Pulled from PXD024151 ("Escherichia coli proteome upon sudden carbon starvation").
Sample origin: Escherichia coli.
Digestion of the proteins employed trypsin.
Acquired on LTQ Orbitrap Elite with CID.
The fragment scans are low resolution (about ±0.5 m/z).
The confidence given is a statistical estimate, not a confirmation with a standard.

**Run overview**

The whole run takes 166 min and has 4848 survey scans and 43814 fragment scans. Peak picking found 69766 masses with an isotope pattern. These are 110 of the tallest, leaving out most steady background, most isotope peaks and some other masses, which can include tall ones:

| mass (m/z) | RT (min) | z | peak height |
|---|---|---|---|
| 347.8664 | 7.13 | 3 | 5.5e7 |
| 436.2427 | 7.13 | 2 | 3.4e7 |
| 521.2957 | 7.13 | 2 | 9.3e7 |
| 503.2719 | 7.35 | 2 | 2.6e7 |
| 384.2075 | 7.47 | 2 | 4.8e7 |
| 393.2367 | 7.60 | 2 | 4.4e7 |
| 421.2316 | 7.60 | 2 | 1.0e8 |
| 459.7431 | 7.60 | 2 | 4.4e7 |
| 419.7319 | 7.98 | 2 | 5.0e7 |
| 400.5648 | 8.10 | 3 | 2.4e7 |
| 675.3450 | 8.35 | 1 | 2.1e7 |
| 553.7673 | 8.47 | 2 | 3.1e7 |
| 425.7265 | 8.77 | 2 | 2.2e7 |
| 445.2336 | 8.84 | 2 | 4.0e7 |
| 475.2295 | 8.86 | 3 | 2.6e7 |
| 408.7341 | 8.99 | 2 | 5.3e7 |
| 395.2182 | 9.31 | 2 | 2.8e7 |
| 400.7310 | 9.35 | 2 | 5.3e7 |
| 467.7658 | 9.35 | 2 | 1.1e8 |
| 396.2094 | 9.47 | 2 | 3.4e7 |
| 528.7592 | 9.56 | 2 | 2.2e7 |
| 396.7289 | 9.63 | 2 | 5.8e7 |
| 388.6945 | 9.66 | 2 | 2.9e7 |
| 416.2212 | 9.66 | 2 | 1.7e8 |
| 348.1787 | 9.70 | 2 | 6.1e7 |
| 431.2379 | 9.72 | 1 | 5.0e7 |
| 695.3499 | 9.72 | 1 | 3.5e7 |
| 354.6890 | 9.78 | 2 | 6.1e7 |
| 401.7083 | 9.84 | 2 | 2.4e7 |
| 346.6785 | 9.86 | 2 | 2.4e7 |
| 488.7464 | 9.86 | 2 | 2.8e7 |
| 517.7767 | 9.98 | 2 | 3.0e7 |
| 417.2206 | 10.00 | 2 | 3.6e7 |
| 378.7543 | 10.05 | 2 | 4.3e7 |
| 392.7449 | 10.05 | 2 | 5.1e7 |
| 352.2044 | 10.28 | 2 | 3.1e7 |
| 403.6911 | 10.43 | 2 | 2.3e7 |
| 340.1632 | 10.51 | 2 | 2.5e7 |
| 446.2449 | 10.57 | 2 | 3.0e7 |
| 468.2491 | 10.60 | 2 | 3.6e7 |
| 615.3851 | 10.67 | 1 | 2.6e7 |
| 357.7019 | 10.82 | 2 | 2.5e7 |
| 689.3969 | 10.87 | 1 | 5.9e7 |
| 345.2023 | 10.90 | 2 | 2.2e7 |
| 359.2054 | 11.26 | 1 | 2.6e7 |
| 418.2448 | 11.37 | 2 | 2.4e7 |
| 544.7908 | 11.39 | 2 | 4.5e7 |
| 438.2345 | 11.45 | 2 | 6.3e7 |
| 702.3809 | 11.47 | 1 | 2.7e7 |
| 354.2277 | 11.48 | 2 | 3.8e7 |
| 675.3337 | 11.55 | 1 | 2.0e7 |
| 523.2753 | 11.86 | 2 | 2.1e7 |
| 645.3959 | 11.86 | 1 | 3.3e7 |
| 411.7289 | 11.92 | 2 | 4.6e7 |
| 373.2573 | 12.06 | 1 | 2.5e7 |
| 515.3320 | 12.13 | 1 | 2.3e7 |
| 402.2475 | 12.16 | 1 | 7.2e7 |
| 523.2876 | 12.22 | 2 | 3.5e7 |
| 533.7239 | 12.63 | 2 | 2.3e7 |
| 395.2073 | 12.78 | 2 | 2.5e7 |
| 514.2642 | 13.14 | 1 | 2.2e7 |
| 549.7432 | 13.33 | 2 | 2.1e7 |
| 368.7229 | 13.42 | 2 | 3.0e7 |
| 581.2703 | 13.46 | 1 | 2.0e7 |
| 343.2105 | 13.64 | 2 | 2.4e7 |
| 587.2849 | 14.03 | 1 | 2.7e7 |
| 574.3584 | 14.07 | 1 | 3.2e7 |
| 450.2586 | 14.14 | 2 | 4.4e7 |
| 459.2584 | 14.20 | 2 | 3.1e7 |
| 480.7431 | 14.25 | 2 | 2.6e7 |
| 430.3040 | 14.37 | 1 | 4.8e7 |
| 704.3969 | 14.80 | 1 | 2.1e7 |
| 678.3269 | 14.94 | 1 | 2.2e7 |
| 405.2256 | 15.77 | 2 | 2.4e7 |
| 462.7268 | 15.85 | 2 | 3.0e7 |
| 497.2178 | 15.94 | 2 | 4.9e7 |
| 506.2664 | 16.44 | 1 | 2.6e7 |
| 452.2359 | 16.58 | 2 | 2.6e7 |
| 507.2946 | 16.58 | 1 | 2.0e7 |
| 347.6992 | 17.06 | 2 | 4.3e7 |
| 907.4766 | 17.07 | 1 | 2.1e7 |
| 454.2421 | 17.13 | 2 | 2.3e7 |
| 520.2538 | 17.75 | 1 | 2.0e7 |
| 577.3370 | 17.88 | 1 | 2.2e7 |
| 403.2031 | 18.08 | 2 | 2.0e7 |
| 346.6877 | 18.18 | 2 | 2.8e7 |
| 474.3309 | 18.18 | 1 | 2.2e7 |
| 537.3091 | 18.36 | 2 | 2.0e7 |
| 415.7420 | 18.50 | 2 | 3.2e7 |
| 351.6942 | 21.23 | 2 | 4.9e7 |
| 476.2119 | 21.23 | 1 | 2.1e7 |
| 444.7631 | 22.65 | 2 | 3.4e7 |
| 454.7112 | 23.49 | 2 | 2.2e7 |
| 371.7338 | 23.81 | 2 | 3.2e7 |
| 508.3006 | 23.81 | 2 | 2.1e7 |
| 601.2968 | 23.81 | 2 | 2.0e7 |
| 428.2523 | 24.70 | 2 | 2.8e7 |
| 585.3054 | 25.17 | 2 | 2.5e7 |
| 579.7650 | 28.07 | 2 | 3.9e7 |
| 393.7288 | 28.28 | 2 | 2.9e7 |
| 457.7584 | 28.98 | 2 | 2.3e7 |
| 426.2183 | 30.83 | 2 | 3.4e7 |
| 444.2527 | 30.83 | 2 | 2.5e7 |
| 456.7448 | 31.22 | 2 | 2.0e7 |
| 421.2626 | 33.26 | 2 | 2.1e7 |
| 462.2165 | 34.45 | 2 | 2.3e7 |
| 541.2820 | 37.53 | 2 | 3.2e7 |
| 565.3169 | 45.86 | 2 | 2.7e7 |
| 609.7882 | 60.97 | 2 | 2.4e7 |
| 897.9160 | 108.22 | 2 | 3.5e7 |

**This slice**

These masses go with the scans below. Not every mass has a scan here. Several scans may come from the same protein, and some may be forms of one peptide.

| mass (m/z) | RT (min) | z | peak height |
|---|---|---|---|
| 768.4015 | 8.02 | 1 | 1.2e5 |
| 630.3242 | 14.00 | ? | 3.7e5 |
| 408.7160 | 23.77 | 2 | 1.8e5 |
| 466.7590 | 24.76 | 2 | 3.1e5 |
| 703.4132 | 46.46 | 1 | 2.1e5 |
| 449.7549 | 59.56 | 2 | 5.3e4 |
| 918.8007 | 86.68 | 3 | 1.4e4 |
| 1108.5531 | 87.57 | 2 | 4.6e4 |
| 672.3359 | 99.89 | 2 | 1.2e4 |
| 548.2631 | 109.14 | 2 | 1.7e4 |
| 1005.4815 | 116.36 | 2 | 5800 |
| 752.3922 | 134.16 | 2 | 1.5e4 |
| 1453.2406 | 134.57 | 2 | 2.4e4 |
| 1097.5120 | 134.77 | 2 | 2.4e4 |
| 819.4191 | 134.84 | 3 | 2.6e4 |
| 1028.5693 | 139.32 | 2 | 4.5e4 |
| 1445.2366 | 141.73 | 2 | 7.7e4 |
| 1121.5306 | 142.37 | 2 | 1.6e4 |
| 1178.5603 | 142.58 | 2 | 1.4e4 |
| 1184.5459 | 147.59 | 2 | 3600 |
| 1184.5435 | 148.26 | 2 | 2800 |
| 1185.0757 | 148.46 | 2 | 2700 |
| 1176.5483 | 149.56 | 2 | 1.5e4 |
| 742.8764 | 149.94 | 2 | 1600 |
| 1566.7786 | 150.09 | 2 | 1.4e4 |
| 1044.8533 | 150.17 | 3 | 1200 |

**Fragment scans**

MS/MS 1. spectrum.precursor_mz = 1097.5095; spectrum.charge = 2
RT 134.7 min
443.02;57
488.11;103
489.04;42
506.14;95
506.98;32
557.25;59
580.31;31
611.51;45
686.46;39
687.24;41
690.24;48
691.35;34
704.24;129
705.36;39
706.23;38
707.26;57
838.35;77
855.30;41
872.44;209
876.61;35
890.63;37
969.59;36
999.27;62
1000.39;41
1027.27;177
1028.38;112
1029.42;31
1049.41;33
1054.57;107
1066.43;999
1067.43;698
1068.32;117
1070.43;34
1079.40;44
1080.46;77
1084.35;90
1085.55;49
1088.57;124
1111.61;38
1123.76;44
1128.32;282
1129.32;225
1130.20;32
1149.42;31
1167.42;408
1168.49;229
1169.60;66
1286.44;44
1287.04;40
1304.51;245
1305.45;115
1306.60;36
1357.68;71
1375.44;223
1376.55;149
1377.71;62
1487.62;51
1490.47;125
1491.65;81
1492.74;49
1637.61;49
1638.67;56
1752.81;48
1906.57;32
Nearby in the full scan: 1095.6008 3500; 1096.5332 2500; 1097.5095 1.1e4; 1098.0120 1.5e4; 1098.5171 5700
Call: (+42.01)-SAIENFDAHTPMMQQYLR
Reliability: high, 99%
Source protein: DNA mismatch repair protein MutS (mutS, P23909)
Assignments: 443.02 (b4+), 557.25 (b5+), 687.24 (b6-NH3+), 690.24 (y5-NH3+), 704.24 (b6+), 705.36 (b6+ isotope), 707.26 (y5+), 838.35 (y6+), 872.44 (b15++ or b8-H2O+), 999.27 (a9+), 1027.27 (b9+), 1028.38 (b9+ isotope), 1049.41 (y8-NH3+), 1066.43 (y8+), 1067.43 (y8+ isotope), 1088.57 (p-H2O++), 1128.32 (b10+), 1129.32 (b10+ isotope), 1149.42 (y9-H2O+), 1167.42 (y9+), 1168.49 (y9+ isotope), 1286.44 (y10-H2O+), 1304.51 (y10+), 1305.45 (y10+ isotope), 1375.44 (y11+), 1376.55 (y11+ isotope), 1487.62 (b13+), 1490.47 (y12+), 1491.65 (y12+ isotope), 1637.61 (y13+), 1638.67 (y13+ isotope), 1906.57 (b16+)

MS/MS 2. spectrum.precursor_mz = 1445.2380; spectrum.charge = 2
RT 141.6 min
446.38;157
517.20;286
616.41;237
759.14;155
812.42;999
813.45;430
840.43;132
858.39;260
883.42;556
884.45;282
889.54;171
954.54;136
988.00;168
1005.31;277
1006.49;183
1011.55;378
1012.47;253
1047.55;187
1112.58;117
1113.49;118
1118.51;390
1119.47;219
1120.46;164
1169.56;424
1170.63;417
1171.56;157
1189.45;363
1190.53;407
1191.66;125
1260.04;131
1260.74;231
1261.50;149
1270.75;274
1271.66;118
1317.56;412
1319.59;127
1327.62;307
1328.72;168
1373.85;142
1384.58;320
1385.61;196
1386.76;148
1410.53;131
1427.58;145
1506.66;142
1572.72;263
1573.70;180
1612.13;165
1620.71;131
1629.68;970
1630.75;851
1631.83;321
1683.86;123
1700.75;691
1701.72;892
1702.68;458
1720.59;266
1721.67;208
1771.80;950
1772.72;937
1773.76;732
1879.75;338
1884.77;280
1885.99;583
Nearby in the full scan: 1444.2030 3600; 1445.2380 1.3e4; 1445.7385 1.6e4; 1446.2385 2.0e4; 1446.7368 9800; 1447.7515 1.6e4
Call: AALEGADMVFIAAGMGGGTGTGAAPVVAEVAK
Reliability: high, 99%
Source protein: Cell division protein FtsZ (ftsZ, P0A9A8)
Assignments: 517.20 (y5+), 616.41 (y6+), 759.14 (b8+), 812.42 (y8+), 813.45 (y8+ isotope), 840.43 (b9-H2O+), 858.39 (b9+), 883.42 (y9+), 884.45 (y9+ isotope), 954.54 (y10+), 1005.31 (b10+), 1006.49 (b10+ isotope), 1011.55 (y11+), 1012.47 (y11+ isotope), 1112.58 (y12+), 1118.51 (b11+), 1119.47 (b11+ isotope), 1169.56 (y13+), 1189.45 (b12+), 1270.75 (y14+), 1271.66 (y14+ isotope), 1317.56 (b14+), 1327.62 (y15+), 1328.72 (y15+ isotope), 1384.58 (y16+), 1385.61 (y16+ isotope), 1572.72 (y18+), 1573.70 (y18+ isotope), 1629.68 (y19+), 1630.75 (y19+ isotope), 1700.75 (y20+), 1701.72 (y20+ isotope), 1720.59 (b19+), 1721.67 (b19+ isotope), 1771.80 (y21+), 1772.72 (y21+ isotope), 1884.77 (y22+)

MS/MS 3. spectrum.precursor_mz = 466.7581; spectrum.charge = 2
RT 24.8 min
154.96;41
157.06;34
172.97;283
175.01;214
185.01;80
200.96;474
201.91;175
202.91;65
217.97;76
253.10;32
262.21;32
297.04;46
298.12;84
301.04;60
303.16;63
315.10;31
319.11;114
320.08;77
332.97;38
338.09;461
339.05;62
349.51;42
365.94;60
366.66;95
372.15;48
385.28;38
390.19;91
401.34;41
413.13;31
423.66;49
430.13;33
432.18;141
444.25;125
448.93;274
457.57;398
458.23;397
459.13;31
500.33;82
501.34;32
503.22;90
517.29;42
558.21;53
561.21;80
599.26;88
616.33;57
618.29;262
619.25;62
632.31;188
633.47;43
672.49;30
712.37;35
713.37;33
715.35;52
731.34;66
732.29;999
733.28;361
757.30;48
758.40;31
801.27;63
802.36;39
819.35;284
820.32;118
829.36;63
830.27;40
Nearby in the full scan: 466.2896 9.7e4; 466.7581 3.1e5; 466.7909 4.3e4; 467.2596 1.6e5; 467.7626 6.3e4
Call: LSNGELTAK
Reliability: high, 99%
Source protein: Heat shock protein HslJ (hslJ, P52644)
Assignments: 172.97 (a2+), 200.96 (b2+), 217.97 (y2+), 297.04 (b3-H2O+), 298.12 (b3-NH3+), 315.10 (b3+), 319.11 (y3+), 366.66 (y7++), 372.15 (b4+), 432.18 (y4+), 457.57 (p-H2O++), 561.21 (y5+), 618.29 (y6+), 619.25 (y6+ isotope), 732.29 (y7+), 733.28 (y7+ isotope), 801.27 (y8-H2O+), 819.35 (y8+), 820.32 (y8+ isotope)

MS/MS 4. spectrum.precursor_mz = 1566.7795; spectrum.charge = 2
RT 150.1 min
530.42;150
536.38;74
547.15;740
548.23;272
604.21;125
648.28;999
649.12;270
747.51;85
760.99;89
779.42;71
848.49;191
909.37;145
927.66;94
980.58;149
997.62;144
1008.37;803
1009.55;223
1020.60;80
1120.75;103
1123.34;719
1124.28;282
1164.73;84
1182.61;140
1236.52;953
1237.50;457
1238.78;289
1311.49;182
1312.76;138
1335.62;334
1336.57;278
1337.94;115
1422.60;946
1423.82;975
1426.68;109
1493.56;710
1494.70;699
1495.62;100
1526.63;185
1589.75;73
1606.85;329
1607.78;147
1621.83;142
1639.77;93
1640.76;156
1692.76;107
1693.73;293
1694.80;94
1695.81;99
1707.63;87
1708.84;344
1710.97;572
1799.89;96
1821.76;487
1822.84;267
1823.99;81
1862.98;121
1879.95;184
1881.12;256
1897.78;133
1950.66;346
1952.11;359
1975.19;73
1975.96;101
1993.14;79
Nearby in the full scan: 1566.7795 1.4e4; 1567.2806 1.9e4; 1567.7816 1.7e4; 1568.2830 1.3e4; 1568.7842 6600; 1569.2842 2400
Call: NLEITQNLAGGAENTLASVLDC(+57.02)TVTPMGSR
Reliability: high, 99%
Source protein: DNA mismatch repair protein MutS (mutS, P23909)
Assignments: 547.15 (y5+), 548.23 (y5+ isotope), 648.28 (y6+), 649.12 (y6+ isotope), 747.51 (y7+), 848.49 (y8+), 909.37 (b8-NH3+), 980.58 (b9-NH3+), 997.62 (b9+), 1008.37 (y9+), 1009.55 (y9+ isotope), 1123.34 (y10+), 1124.28 (y10+ isotope), 1182.61 (b12+), 1236.52 (y11+), 1237.50 (y11+ isotope), 1311.49 (b13+), 1335.62 (y12+), 1336.57 (y12+ isotope), 1422.60 (y13+), 1493.56 (y14+), 1494.70 (y14+ isotope), 1526.63 (b15+), 1589.75 (y15-NH3+), 1606.85 (y15+), 1607.78 (y15+ isotope), 1621.83 (b16-H2O+), 1639.77 (b16+), 1692.76 (b17-H2O+), 1693.73 (b17-NH3+), 1694.80 (b17-NH3+ isotope), 1707.63 (y16+), 1710.97 (b17+), 1821.76 (y17+), 1822.84 (y17+ isotope), 1879.95 (b19-NH3+), 1881.12 (b19-NH3+ isotope), 1950.66 (y18+), 1993.14 (b20-NH3+)

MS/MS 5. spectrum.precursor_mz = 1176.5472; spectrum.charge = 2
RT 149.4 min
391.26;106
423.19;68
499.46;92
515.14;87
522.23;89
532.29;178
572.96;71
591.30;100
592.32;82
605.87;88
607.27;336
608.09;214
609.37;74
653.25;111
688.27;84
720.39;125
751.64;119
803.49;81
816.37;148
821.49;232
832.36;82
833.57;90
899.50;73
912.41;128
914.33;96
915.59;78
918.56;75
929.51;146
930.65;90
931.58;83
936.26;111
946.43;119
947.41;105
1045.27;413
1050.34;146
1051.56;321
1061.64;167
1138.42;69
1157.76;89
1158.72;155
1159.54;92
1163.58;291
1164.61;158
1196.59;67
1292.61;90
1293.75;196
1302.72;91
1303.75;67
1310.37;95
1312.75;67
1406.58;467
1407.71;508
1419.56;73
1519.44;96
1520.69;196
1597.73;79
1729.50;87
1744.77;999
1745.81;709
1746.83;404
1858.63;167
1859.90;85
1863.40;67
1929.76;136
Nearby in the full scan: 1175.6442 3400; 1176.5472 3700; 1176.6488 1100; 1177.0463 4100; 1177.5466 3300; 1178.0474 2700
Call: MMC(+57.02)ANPQLNELDNTISEMLK
Reliability: high, 99%
Source protein: Heat shock protein HslJ (hslJ, P52644)
Assignments: 391.26 (y3+), 423.19 (b3+), 591.30 (b5-NH3+), 607.27 (y5+), 688.27 (b6-NH3+), 720.39 (y6+), 803.49 (y7-H2O+), 816.37 (b7-NH3+), 821.49 (y7+), 946.43 (b8+), 1045.27 (y18++), 1050.34 (y9+), 1163.58 (y10+), 1164.61 (y10+ isotope), 1292.61 (y11+), 1302.72 (b11+), 1303.75 (b11+ isotope), 1406.58 (y12+), 1407.71 (y12+ isotope), 1744.77 (y15+), 1745.81 (y15+ isotope), 1858.63 (y16+), 1929.76 (y17+)

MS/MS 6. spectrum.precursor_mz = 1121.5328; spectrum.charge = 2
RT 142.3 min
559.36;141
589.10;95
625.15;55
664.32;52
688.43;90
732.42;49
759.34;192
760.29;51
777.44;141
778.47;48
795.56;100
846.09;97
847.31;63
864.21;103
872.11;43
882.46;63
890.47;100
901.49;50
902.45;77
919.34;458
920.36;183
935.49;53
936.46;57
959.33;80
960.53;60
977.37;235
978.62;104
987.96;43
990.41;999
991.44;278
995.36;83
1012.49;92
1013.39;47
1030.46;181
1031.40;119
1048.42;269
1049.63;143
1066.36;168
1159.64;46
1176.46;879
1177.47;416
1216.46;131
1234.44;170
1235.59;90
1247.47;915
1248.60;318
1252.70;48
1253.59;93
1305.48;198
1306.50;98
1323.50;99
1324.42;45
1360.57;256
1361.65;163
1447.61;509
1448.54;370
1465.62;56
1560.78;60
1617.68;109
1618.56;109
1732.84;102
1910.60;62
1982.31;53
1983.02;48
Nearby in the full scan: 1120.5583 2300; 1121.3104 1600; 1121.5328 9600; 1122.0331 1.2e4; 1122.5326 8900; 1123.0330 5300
Call: GTSTYDGLSLAWAC(+57.02)AENLANK
Reliability: high, 99%
Source protein: DNA mismatch repair protein MutS (mutS, P23909)
Assignments: 559.36 (y5+), 625.15 (b6+), 664.32 (b7-H2O+), 688.43 (y6+), 759.34 (y7+), 760.29 (y7+ isotope), 864.21 (b9-H2O+), 882.46 (b9+), 901.49 (y8-H2O+), 902.45 (y8-NH3+), 919.34 (y8+), 920.36 (y8+ isotope), 977.37 (b10-H2O+), 990.41 (y9+), 991.44 (y9+ isotope), 995.36 (b10+), 1048.42 (b11-H2O+), 1066.36 (b11+), 1176.46 (y10+), 1177.47 (y10+ isotope), 1234.44 (b12-H2O+), 1235.59 (b12-H2O+ isotope), 1247.47 (y11+), 1248.60 (y11+ isotope), 1305.48 (b13-H2O+), 1306.50 (b13-H2O+ isotope), 1323.50 (b13+), 1324.42 (b13+ isotope), 1360.57 (y12+), 1361.65 (y12+ isotope), 1447.61 (y13+), 1448.54 (y13+ isotope), 1465.62 (b14-H2O+), 1560.78 (y14+), 1617.68 (y15+), 1618.56 (y15+ isotope), 1732.84 (y16+)

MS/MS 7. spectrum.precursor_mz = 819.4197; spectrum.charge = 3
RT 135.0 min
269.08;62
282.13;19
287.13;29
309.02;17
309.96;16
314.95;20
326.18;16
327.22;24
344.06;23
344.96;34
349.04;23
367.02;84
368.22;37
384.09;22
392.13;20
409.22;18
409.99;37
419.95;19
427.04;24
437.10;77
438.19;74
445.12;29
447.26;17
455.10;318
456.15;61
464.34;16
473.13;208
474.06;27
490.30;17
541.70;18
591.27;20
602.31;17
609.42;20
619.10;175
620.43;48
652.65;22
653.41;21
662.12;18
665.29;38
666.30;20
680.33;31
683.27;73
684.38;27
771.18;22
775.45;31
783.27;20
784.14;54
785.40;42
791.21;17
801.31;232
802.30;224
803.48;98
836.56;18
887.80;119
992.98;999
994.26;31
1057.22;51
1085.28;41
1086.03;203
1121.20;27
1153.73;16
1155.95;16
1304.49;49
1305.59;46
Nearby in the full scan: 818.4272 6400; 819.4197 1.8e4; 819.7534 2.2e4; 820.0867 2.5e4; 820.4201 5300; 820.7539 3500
Call: GASAGEPIPMAGIPYHAVENYLAK
Reliability: fairly high, 90%
Source protein: DNA mismatch repair protein MutS (mutS, P23909)
Assignments: 269.08 (b4-H2O+), 287.13 (b4+), 344.06 (b5+), 455.10 (b6-H2O+), 456.15 (b6-H2O+ isotope), 473.13 (b6+), 474.06 (b6+ isotope), 665.29 (b8-H2O+), 666.30 (b8-H2O+ isotope), 683.27 (b8+), 684.38 (b8+ isotope), 775.45 (b16++), 887.80 (y16++), 992.98 (y18++), 1057.22 (y19++), 1086.03 (y20++), 1121.20 (y21++), 1304.49 (y11+), 1305.59 (y11+ isotope)

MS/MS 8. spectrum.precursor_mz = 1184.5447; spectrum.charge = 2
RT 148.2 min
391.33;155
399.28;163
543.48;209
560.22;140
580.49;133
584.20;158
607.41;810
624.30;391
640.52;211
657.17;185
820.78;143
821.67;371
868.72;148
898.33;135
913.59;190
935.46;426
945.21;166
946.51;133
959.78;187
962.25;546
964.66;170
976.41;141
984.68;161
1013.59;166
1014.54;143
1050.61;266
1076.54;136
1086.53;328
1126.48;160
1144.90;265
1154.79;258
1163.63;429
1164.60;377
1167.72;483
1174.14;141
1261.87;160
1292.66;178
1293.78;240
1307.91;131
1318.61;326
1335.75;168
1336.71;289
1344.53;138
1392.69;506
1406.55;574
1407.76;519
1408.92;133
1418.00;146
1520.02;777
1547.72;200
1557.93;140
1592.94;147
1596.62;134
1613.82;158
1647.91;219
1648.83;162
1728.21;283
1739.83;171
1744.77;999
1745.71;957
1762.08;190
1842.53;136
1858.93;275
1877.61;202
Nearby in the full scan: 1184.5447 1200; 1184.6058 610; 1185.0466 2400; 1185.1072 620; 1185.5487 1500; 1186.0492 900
Compared with scan 5, this peptide measures about 15.99 Da heavier. The peaks in common include scan 5's y5+, y7+, y9+, y10+, y11+, y12+, y15+ and y16+. Moved by the same mass: scan 5's b8+ to 962.25, b11+ to 1318.61.
Call: M(+15.99)MC(+57.02)ANPQLNELDNTISEMLK
Reliability: low, 50%
Runners-up: MM(+15.99)C(+57.02)ANPQLNELDNTISEMLK [low, 50%]
Source protein: Heat shock protein HslJ (hslJ, P52644)
Assignments (first sequence): 391.33 (y3+), 607.41 (y5+), 624.30 (b5+), 821.67 (y7+), 935.46 (y8+), 945.21 (b8-NH3+), 962.25 (b8+), 1050.61 (y9+), 1076.54 (b9+), 1163.63 (y10+), 1164.60 (y10+ isotope), 1292.66 (y11+), 1318.61 (b11+), 1406.55 (y12+), 1520.02 (y13+), 1547.72 (b13+), 1647.91 (y14+), 1744.77 (y15+), 1745.71 (y15+ isotope), 1858.93 (y16+)

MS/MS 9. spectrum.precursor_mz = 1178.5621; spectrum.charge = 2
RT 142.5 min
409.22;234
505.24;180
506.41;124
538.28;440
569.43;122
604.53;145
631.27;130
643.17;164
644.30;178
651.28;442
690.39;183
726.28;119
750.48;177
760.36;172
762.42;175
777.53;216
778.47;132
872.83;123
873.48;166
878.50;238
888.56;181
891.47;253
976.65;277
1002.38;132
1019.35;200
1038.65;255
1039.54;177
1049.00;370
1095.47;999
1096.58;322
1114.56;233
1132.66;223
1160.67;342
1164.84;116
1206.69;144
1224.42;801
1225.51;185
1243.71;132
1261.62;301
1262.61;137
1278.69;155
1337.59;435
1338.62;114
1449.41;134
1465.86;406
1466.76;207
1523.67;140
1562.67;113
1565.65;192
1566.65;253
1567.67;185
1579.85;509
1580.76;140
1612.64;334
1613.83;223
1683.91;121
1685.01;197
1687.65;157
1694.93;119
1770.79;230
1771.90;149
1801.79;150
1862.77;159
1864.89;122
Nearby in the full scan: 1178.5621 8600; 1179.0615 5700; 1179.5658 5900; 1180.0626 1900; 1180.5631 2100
Call: EMPDLSAFQLEGC(+57.02)QVLEYAR
Reliability: high, 99%
Source protein: tRNA pseudouridine synthase D (truD, Q57261)
Assignments: 409.22 (y3+), 538.28 (y4+), 651.28 (y5+), 726.28 (b7-H2O+), 750.48 (y6+), 873.48 (b8-H2O+), 878.50 (y7+), 891.47 (b8+), 1002.38 (b9-NH3+), 1019.35 (b9+), 1038.65 (y8+), 1039.54 (y8+ isotope), 1049.00 (y18++), 1095.47 (y9+), 1096.58 (y9+ isotope), 1114.56 (b10-H2O+), 1132.66 (b10+), 1224.42 (y10+), 1225.51 (y10+ isotope), 1243.71 (b11-H2O+), 1261.62 (b11+), 1262.61 (b11+ isotope), 1337.59 (y11+), 1338.62 (y11+ isotope), 1465.86 (y12+), 1466.76 (y12+ isotope), 1612.64 (y13+), 1613.83 (y13+ isotope), 1683.91 (y14+), 1687.65 (b15-H2O+), 1770.79 (y15+), 1771.90 (y15+ isotope), 1801.79 (b16-NH3+)

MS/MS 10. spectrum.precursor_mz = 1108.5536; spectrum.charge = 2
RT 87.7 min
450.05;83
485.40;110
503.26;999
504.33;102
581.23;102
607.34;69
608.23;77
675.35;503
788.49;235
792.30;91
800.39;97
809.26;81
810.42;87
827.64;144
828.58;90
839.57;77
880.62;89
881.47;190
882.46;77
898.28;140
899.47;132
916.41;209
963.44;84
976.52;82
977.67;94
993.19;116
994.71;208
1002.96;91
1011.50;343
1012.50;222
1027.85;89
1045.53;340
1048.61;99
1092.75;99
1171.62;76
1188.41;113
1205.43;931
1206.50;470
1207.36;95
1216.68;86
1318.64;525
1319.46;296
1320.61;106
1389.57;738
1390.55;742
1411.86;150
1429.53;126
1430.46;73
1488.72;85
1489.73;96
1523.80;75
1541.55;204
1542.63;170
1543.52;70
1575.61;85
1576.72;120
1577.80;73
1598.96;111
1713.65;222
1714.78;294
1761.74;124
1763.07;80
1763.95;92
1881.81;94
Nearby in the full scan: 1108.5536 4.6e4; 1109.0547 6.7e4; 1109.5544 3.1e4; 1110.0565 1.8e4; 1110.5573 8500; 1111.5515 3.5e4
Call: LVNQGESVAIC(+57.02)EQIGDPATSK
Reliability: high, 99%
Source protein: DNA mismatch repair protein MutS (mutS, P23909)
Assignments: 503.26 (y5+), 504.33 (y5+ isotope), 675.35 (y7+), 788.49 (y8+ or y15++), 809.26 (b8-H2O+), 810.42 (b8-NH3+), 881.47 (b9-NH3+ or y17++), 898.28 (b9+), 916.41 (y9+), 1011.50 (b10+), 1012.50 (b10+ isotope), 1045.53 (y10+), 1171.62 (b11+), 1188.41 (y11-NH3+), 1205.43 (y11+), 1206.50 (y11+ isotope), 1318.64 (y12+), 1319.46 (y12+ isotope), 1389.57 (y13+), 1390.55 (y13+ isotope), 1488.72 (y14+), 1489.73 (y14+ isotope), 1523.80 (b14-H2O+), 1541.55 (b14+), 1542.63 (b14+ isotope), 1575.61 (y15+), 1598.96 (b15+), 1713.65 (b16+), 1714.78 (b16+ isotope), 1761.74 (y17+), 1881.81 (b18+)

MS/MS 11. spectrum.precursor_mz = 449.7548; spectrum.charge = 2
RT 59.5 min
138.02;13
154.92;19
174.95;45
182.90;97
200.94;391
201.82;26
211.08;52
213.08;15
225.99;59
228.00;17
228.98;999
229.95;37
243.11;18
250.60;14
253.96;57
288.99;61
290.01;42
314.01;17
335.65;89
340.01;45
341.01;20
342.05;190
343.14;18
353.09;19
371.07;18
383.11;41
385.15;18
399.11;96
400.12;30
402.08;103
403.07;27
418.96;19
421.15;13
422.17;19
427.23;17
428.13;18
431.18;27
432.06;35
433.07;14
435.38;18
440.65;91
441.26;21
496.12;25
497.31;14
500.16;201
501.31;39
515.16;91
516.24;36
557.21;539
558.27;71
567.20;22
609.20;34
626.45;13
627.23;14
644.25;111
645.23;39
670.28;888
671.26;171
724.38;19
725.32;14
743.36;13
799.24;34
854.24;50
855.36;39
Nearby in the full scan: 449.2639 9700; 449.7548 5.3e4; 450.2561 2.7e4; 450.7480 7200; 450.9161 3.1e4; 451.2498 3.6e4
Call: VEIGPIDR
Reliability: high, 99%
Source protein: DNA mismatch repair protein MutS (mutS, P23909)
Assignments: 174.95 (y1+), 200.94 (a2+), 211.08 (b2-H2O+), 228.98 (b2+), 290.01 (y2+), 335.65 (y6++), 342.05 (b3+), 399.11 (b4+), 403.07 (y3+), 440.65 (p-H2O++), 496.12 (b5+), 500.16 (y4+), 501.31 (y4+ isotope), 557.21 (y5+), 558.27 (y5+ isotope), 609.20 (b6+), 670.28 (y6+), 671.26 (y6+ isotope), 799.24 (y7+)

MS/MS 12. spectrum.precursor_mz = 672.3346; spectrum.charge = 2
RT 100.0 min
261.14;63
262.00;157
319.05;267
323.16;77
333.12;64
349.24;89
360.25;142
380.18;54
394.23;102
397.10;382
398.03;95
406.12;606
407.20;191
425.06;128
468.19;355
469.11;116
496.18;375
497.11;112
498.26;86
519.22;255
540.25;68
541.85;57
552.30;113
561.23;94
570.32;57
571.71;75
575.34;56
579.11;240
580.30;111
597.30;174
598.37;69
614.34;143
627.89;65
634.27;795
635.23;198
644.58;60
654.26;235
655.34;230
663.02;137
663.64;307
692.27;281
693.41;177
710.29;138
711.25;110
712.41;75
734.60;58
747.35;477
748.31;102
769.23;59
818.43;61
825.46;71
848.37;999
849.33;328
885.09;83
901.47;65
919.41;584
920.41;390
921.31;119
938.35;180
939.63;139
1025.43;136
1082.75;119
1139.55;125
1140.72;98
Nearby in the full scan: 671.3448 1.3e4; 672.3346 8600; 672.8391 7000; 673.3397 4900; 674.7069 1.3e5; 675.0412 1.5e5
Call: GFGYATLDISSGR
Reliability: high, 99%
Source protein: DNA mismatch repair protein MutS (mutS, P23909)
Assignments: 262.00 (b3+), 319.05 (y3+), 397.10 (a4+), 406.12 (y4+), 425.06 (b4+), 468.19 (a5+), 496.18 (b5+), 497.11 (b5+ isotope), 519.22 (y5+), 541.85 (y10++), 570.32 (y11++), 579.11 (b6-H2O+), 580.30 (b6-H2O+ isotope), 597.30 (b6+), 598.37 (b6+ isotope), 634.27 (y6+), 635.23 (y6+ isotope), 663.64 (p-H2O++), 692.27 (b7-H2O+), 710.29 (b7+), 747.35 (y7+), 748.31 (y7+ isotope), 825.46 (b8+), 848.37 (y8+), 849.33 (y8+ isotope), 901.47 (y9-H2O+), 919.41 (y9+), 920.41 (y9+ isotope), 938.35 (b9+), 1025.43 (b10+), 1139.55 (y11+), 1140.72 (y11+ isotope)

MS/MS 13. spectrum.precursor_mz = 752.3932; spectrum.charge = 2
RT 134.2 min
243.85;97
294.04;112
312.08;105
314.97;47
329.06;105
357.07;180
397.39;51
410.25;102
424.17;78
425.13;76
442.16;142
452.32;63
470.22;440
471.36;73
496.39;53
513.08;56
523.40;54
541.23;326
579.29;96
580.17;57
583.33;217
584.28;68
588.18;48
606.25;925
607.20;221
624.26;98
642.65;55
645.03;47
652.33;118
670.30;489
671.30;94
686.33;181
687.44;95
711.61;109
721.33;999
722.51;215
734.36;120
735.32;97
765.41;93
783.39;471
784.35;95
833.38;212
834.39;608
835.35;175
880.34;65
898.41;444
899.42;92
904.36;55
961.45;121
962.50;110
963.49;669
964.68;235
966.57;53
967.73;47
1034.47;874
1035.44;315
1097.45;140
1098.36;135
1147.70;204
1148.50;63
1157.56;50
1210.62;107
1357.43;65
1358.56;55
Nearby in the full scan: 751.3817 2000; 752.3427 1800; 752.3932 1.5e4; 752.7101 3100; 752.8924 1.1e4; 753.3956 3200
Call: AGDLLAEIDPSQFK
Reliability: high, 99%
Source protein: Multidrug resistance protein MdtA (mdtA, Q8X7J5)
Assignments: 294.04 (y2+), 329.06 (a4+), 357.07 (b4+), 442.16 (a5+), 452.32 (b5-H2O+), 470.22 (b5+), 471.36 (b5+ isotope), 541.23 (b6+), 588.18 (y5-H2O+), 606.25 (y5+), 607.20 (y5+ isotope), 652.33 (b7-H2O+), 670.30 (b7+), 671.30 (b7+ isotope), 721.33 (y6+), 722.51 (y6+ isotope), 765.41 (b8-H2O+), 783.39 (b8+), 784.35 (b8+ isotope), 834.39 (y7+), 835.35 (y7+ isotope), 880.34 (b9-H2O+), 898.41 (b9+), 899.42 (b9+ isotope), 963.49 (y8+), 964.68 (y8+ isotope), 1034.47 (y9+), 1035.44 (y9+ isotope), 1147.70 (y10+), 1210.62 (b12+)

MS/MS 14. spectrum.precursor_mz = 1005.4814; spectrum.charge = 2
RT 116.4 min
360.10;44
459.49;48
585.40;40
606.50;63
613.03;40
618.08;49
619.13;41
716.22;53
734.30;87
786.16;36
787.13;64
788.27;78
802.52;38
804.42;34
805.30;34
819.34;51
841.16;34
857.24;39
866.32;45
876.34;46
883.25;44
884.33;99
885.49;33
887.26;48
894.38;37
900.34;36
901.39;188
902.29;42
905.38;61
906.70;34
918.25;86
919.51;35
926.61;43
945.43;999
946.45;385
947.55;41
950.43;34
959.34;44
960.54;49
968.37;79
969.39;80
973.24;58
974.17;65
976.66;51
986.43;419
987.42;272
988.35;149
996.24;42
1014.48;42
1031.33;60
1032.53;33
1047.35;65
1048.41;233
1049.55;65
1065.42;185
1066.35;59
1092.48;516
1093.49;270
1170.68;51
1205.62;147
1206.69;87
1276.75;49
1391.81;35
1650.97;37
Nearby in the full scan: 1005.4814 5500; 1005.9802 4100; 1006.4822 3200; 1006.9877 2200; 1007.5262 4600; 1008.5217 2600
Call: FNNQDDALFPNQFVNAR
Reliability: high, 99%
Source protein: Multidrug resistance protein MdtA (mdtA, Q8X7J5)
Assignments: 360.10 (y3+), 716.22 (b6-H2O+), 734.30 (y6+ or b6+), 788.27 (b7-NH3+), 805.30 (b7+), 900.34 (b8-H2O+), 901.39 (b8-NH3+), 902.29 (b8-NH3+ isotope), 918.25 (b8+), 945.43 (y8+), 946.45 (y8+ isotope), 1047.35 (b9-H2O+), 1048.41 (b9-NH3+), 1049.55 (b9-NH3+ isotope), 1065.42 (b9+), 1066.35 (b9+ isotope), 1092.48 (y9+), 1093.49 (y9+ isotope), 1205.62 (y10+), 1206.69 (y10+ isotope)

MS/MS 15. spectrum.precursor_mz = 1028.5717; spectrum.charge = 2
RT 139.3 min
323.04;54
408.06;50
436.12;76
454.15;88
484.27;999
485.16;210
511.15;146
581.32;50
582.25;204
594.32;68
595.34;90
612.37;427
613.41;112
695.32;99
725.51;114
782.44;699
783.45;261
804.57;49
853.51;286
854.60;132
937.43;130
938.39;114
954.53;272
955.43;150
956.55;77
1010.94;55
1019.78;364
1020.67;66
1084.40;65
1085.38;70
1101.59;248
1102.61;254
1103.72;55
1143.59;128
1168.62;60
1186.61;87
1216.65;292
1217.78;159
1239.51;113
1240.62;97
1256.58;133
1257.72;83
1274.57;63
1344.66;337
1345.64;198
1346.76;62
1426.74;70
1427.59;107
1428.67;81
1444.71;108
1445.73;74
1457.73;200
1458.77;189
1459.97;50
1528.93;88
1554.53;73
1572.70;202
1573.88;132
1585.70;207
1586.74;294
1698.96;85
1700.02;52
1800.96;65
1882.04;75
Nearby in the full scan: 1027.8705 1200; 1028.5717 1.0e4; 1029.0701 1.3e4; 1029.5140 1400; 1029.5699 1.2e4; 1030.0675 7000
Call: QQTIGALQDFTAGLQPVLR
Reliability: high, 99%
Source protein: DNA mismatch repair protein MutS (mutS, P23909)
Assignments: 454.15 (b4-NH3+), 484.27 (y4+), 485.16 (y4+ isotope), 511.15 (b5-NH3+), 581.32 (b6-H2O+), 582.25 (b6-NH3+), 594.32 (y5-H2O+), 595.34 (y5-NH3+), 612.37 (y5+), 613.41 (y5+ isotope), 695.32 (b7-NH3+), 725.51 (y6+), 782.44 (y7+), 783.45 (y7+ isotope), 853.51 (y8+), 854.60 (y8+ isotope), 937.43 (b9-H2O+), 954.53 (y9+), 1019.78 (p-H2O++), 1084.40 (b10-H2O+), 1085.38 (b10-NH3+), 1101.59 (y10+), 1102.61 (b10+), 1103.72 (b10+ isotope), 1186.61 (b11-NH3+), 1216.65 (y11+), 1217.78 (y11+ isotope), 1256.58 (b12-H2O+), 1257.72 (b12-H2O+ isotope), 1274.57 (b12+), 1344.66 (y12+), 1345.64 (y12+ isotope), 1426.74 (b14-H2O+), 1427.59 (b14-NH3+), 1428.67 (b14-NH3+ isotope), 1444.71 (b14+), 1445.73 (b14+ isotope), 1457.73 (y13+), 1458.77 (y13+ isotope), 1528.93 (y14+), 1572.70 (b15+), 1573.88 (b15+ isotope), 1585.70 (y15+), 1698.96 (y16+), 1700.02 (y16+ isotope), 1882.04 (b18+)

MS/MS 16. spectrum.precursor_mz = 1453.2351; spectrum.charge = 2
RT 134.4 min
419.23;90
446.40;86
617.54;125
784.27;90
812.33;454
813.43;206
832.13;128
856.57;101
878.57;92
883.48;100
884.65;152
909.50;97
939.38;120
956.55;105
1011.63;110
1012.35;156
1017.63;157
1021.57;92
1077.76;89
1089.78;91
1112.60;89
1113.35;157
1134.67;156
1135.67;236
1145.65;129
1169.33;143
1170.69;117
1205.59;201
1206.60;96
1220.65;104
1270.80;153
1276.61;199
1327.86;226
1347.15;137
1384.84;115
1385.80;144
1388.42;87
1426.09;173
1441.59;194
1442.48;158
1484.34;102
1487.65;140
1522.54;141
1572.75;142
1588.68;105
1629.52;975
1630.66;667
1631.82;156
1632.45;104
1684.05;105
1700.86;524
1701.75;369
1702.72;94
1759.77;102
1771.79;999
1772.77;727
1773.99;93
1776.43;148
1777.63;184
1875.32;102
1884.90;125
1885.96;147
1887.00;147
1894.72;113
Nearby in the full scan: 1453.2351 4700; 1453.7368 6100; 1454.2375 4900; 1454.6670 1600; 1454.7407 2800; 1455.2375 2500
Compared with scan 2, this peptide measures about 15.99 Da heavier. The peaks in common include scan 2's y14+, y15+, y16+, y18+, y19+, y20+, y21+ and y22+. Moved by the same mass: that scan's b10+ to 1021.57, b11+ to 1134.67, b12+ to 1205.59.
Call: AALEGADM(+15.99)VFIAAGMGGGTGTGAAPVVAEVAK
Reliability: fairly high, 90%
Source protein: Cell division protein FtsZ (ftsZ, P0A9A8)
Assignments: 446.40 (y4+), 812.33 (y8+), 813.43 (y8+ isotope), 856.57 (b9-H2O+), 883.48 (y9+), 1011.63 (y11+), 1021.57 (b10+), 1112.60 (y12+), 1134.67 (b11+), 1205.59 (b12+), 1206.60 (b12+ isotope), 1270.80 (y14+), 1276.61 (b13+), 1327.86 (y15+), 1384.84 (y16+), 1441.59 (y17+), 1442.48 (y17+ isotope), 1572.75 (y18+), 1629.52 (y19+), 1630.66 (y19+ isotope), 1700.86 (y20+), 1701.75 (y20+ isotope), 1771.79 (y21+), 1772.77 (y21+ isotope), 1884.90 (y22+), 1885.96 (y22+ isotope), 1894.72 (b21+)

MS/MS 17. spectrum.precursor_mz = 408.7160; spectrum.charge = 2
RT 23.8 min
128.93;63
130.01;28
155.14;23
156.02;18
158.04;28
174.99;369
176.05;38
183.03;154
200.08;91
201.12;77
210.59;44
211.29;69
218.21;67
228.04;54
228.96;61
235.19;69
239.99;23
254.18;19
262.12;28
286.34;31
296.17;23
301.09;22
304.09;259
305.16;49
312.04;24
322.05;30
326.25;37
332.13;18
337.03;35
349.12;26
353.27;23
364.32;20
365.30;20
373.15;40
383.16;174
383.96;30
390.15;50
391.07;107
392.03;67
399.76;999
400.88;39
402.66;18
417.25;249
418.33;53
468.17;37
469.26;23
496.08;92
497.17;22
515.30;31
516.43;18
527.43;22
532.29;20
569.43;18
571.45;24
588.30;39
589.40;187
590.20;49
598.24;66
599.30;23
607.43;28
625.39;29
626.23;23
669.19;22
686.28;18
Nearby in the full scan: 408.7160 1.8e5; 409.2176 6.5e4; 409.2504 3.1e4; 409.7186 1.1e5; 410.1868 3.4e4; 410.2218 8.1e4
Call: QVGDLER
Reliability: high, 99%
Source protein: DNA mismatch repair protein MutS (mutS, P23909)
Assignments: 158.04 (y1-NH3+), 174.99 (y1+), 200.08 (a2+), 228.04 (b2+), 304.09 (y2+), 383.16 (b4-NH3+), 383.96 (b4-NH3+ isotope), 399.76 (p-H2O++), 417.25 (y3+), 418.33 (y3+ isotope), 496.08 (b5-NH3+), 497.17 (b5-NH3+ isotope), 589.40 (y5+), 590.20 (y5+ isotope)

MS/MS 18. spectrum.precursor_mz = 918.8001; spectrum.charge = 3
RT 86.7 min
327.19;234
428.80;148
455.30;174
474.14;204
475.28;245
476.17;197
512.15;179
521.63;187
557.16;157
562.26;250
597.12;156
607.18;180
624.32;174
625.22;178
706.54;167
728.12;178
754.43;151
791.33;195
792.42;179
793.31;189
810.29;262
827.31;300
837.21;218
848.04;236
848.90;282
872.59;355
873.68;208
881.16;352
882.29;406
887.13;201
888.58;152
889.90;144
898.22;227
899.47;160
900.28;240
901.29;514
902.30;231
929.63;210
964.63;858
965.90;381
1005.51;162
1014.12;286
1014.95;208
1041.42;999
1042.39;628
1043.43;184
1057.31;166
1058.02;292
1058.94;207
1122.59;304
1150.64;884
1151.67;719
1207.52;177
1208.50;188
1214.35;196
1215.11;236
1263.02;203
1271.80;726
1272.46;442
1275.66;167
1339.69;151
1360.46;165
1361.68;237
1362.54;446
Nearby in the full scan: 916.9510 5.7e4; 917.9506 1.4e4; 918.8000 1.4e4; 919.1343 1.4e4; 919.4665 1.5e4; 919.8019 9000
Call: LVNQGESVAIC(+57.02)EQIGDPATSKGPVER
Reliability: high, 99%
Source protein: DNA mismatch repair protein MutS (mutS, P23909)
Assignments: 327.19 (b3+), 455.30 (b4+), 512.15 (b5+), 557.16 (y5+), 624.32 (b6-NH3+), 728.12 (y14++), 754.43 (y7-H2O+), 810.29 (y23+++ or b8-NH3+), 827.31 (b8+), 872.59 (y16++), 881.16 (y25+++), 964.63 (y18++), 1014.12 (y19++), 1041.42 (y10+), 1042.39 (y10+ isotope), 1058.02 (y20++), 1150.64 (y22++), 1271.80 (y24++)

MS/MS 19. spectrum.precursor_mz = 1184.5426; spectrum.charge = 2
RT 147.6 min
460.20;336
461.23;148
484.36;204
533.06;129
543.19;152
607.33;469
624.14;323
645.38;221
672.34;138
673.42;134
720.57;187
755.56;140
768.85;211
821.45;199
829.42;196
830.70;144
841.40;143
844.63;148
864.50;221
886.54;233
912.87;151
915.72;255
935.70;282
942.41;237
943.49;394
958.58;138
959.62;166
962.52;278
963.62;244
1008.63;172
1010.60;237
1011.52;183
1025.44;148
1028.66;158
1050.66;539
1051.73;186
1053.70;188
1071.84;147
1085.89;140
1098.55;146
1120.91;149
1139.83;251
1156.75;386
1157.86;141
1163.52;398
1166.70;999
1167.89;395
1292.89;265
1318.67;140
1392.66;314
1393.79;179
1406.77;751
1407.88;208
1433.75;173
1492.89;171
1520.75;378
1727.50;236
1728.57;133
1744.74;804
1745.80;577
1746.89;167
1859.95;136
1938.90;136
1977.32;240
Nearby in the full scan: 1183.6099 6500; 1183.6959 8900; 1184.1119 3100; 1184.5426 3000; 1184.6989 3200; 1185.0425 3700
Compared with scan 5, this peptide measures about 15.99 Da heavier. The peaks in common include that scan's y5+, y6+, y7+, y9+, y10+, y11+, y12+ and y15+. Moved by the same mass: that scan's b8+ to 962.52, b11+ to 1318.67.
Call: M(+15.99)MC(+57.02)ANPQLNELDNTISEMLK
Reliability: medium, 70%
Runners-up: MM(+15.99)C(+57.02)ANPQLNELDNTISEMLK [very low, 20%]
Source protein: Heat shock protein HslJ (hslJ, P52644)
Assignments (first sequence): 607.33 (y5+), 624.14 (b5+), 720.57 (y6+), 821.45 (y7+), 935.70 (y8+), 962.52 (b8+), 1050.66 (y9+), 1051.73 (y9+ isotope), 1163.52 (y10+), 1292.89 (y11+), 1318.67 (b11+), 1406.77 (y12+), 1407.88 (y12+ isotope), 1433.75 (b12+), 1744.74 (y15+), 1745.80 (y15+ isotope)

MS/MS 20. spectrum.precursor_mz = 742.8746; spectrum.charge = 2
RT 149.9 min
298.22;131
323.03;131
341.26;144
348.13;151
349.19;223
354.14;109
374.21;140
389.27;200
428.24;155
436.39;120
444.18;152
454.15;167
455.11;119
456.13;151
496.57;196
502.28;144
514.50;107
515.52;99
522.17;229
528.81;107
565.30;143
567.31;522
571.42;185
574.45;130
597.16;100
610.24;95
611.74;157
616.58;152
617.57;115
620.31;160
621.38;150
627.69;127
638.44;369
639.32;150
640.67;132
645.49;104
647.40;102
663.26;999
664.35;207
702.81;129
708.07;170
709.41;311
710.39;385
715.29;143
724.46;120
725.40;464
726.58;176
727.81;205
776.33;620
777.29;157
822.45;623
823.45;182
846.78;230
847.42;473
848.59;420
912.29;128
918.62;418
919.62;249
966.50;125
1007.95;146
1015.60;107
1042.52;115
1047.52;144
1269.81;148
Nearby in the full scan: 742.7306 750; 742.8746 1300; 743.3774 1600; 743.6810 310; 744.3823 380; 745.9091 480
Call: (-17.03)-QDNLLAAIWQDSK
Reliability: high, 99%
Source protein: DNA mismatch repair protein MutS (mutS, P23909)
Assignments: 323.03 (b3-H2O+), 341.26 (b3+), 349.19 (y3+), 454.15 (b4+), 567.31 (b5+), 620.31 (b6-H2O+), 638.44 (b6+), 639.32 (b6+ isotope), 663.26 (y5+), 664.35 (y5+ isotope), 709.41 (b7+), 776.33 (y6+), 777.29 (y6+ isotope), 822.45 (b8+), 823.45 (b8+ isotope), 847.42 (y7+), 918.62 (y8+), 919.62 (y8+ isotope)

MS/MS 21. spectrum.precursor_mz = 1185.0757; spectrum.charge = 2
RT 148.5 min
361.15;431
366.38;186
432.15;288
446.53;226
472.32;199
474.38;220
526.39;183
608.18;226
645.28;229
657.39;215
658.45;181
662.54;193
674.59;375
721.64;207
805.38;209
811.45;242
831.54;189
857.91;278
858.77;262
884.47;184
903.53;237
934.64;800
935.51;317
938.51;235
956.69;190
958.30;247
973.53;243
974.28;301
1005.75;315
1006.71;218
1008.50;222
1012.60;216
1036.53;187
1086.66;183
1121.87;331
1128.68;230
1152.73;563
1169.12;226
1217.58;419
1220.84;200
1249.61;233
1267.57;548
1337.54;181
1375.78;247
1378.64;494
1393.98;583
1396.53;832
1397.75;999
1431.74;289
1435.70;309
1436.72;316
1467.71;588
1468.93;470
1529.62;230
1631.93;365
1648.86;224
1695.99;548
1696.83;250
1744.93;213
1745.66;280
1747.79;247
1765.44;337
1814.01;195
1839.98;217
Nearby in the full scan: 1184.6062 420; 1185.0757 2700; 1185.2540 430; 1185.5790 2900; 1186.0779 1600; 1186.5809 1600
Call: TNPAELLYAEDFAEMSLIEGR
Reliability: high, 99%
Source protein: DNA mismatch repair protein MutS (mutS, P23909)
Assignments: 361.15 (y3+), 366.38 (b4-H2O+), 474.38 (y4+), 608.18 (b6-H2O+), 657.39 (y6-NH3+), 674.59 (y6+), 805.38 (y7+), 884.47 (b8-H2O+), 934.64 (y8+), 935.51 (y8+ isotope), 956.69 (b9-NH3+), 973.53 (b9+), 1005.75 (y9+), 1006.71 (y9+ isotope), 1152.73 (y10+), 1217.58 (b11+), 1249.61 (y11-H2O+), 1267.57 (y11+), 1396.53 (y12+), 1435.70 (b13+), 1436.72 (b13+ isotope), 1467.71 (y13+), 1695.99 (b15+), 1696.83 (b15+ isotope), 1839.98 (y16-NH3+)

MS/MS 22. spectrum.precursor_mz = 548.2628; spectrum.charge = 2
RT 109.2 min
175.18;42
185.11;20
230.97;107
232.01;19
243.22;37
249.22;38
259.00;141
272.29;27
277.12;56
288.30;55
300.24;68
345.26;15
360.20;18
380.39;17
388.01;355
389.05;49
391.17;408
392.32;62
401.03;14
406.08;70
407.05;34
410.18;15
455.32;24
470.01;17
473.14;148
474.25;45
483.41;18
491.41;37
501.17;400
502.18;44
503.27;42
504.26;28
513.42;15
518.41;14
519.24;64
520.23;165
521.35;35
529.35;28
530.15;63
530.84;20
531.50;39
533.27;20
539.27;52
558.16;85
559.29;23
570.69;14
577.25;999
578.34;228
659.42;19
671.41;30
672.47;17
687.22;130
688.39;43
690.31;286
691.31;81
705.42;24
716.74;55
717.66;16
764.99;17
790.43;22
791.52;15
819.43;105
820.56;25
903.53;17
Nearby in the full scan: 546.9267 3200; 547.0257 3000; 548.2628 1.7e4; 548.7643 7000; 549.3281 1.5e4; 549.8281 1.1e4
Call: EFELGECLR
Reliability: high, 99%
Source protein: Ribonuclease 3 (rnc, P0A7Y2)
Assignments: 175.18 (y1+), 249.22 (a2+), 259.00 (b2-H2O+), 277.12 (b2+), 288.30 (y2+), 388.01 (b3-H2O+), 389.05 (b3-H2O+ isotope), 391.17 (y3+), 392.32 (y3+ isotope), 406.08 (b3+), 501.17 (b4-H2O+), 519.24 (b4+), 520.23 (y4+), 521.35 (y4+ isotope), 539.27 (p-H2O++), 558.16 (b5-H2O+), 577.25 (y5+), 578.34 (y5+ isotope), 687.22 (b6-H2O+), 688.39 (b6-H2O+ isotope), 690.31 (y6+), 691.31 (y6+ isotope), 705.42 (b6+), 790.43 (b7-H2O+), 819.43 (y7+), 820.56 (y7+ isotope)

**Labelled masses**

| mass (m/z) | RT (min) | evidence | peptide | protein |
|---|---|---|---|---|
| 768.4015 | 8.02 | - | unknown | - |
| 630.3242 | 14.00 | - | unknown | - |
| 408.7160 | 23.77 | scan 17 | QVGDLER | mutS |
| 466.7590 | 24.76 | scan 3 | LSNGELTAK | hslJ |
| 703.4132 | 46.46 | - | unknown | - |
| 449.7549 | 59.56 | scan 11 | VEIGPIDR | mutS |
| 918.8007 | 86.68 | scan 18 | LVNQGESVAIC(+57.02)EQIGDPATSKGPVER | mutS |
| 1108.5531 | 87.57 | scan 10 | LVNQGESVAIC(+57.02)EQIGDPATSK | mutS |
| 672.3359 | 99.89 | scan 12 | GFGYATLDISSGR | mutS |
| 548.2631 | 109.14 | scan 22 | EFELGECLR | rnc |
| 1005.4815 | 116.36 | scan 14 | FNNQDDALFPNQFVNAR | mdtA |
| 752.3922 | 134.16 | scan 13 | AGDLLAEIDPSQFK | mdtA |
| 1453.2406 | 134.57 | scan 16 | AALEGADM(+15.99)VFIAAGMGGGTGTGAAPVVAEVAK | ftsZ |
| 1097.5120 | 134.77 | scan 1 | (+42.01)-SAIENFDAHTPMMQQYLR | mutS |
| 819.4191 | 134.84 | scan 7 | GASAGEPIPMAGIPYHAVENYLAK | mutS |
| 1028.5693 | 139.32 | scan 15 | QQTIGALQDFTAGLQPVLR | mutS |
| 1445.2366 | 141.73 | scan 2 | AALEGADMVFIAAGMGGGTGTGAAPVVAEVAK | ftsZ |
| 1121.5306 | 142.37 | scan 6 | GTSTYDGLSLAWAC(+57.02)AENLANK | mutS |
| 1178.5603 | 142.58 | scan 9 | EMPDLSAFQLEGC(+57.02)QVLEYAR | truD |
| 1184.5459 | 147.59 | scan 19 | M(+15.99)MC(+57.02)ANPQLNELDNTISEMLK (site uncertain) | hslJ |
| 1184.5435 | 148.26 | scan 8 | M(+15.99)MC(+57.02)ANPQLNELDNTISEMLK (site uncertain) | hslJ |
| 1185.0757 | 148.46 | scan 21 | TNPAELLYAEDFAEMSLIEGR | mutS |
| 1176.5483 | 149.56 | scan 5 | MMC(+57.02)ANPQLNELDNTISEMLK | hslJ |
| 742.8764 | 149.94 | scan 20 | (-17.03)-QDNLLAAIWQDSK | mutS |
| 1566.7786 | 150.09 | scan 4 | NLEITQNLAGGAENTLASVLDC(+57.02)TVTPMGSR | mutS |
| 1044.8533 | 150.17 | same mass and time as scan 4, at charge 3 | NLEITQNLAGGAENTLASVLDC(+57.02)TVTPMGSR | mutS |

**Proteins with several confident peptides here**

- Scans 1, 4, 6, 7, 10, 11, 12, 15, 17, 18, 20 and 21: 12 peptides of DNA mismatch repair protein MutS (mutS, P23909). These scans cover residues 2-19, 59-108, 129-154, 173-193, 276-305, 325-350, 645-652 and 698-718 of its 853 residues.
- Scans 3, 5, 8 and 19: 2 peptides of Heat shock protein HslJ (hslJ, P52644). These scans cover residues 76-84 and 91-110 of its 140 residues.
- Scans 13 and 14: 2 peptides of Multidrug resistance protein MdtA (mdtA, Q8X7J5). These scans cover residues 111-124 and 296-312 of its 415 residues.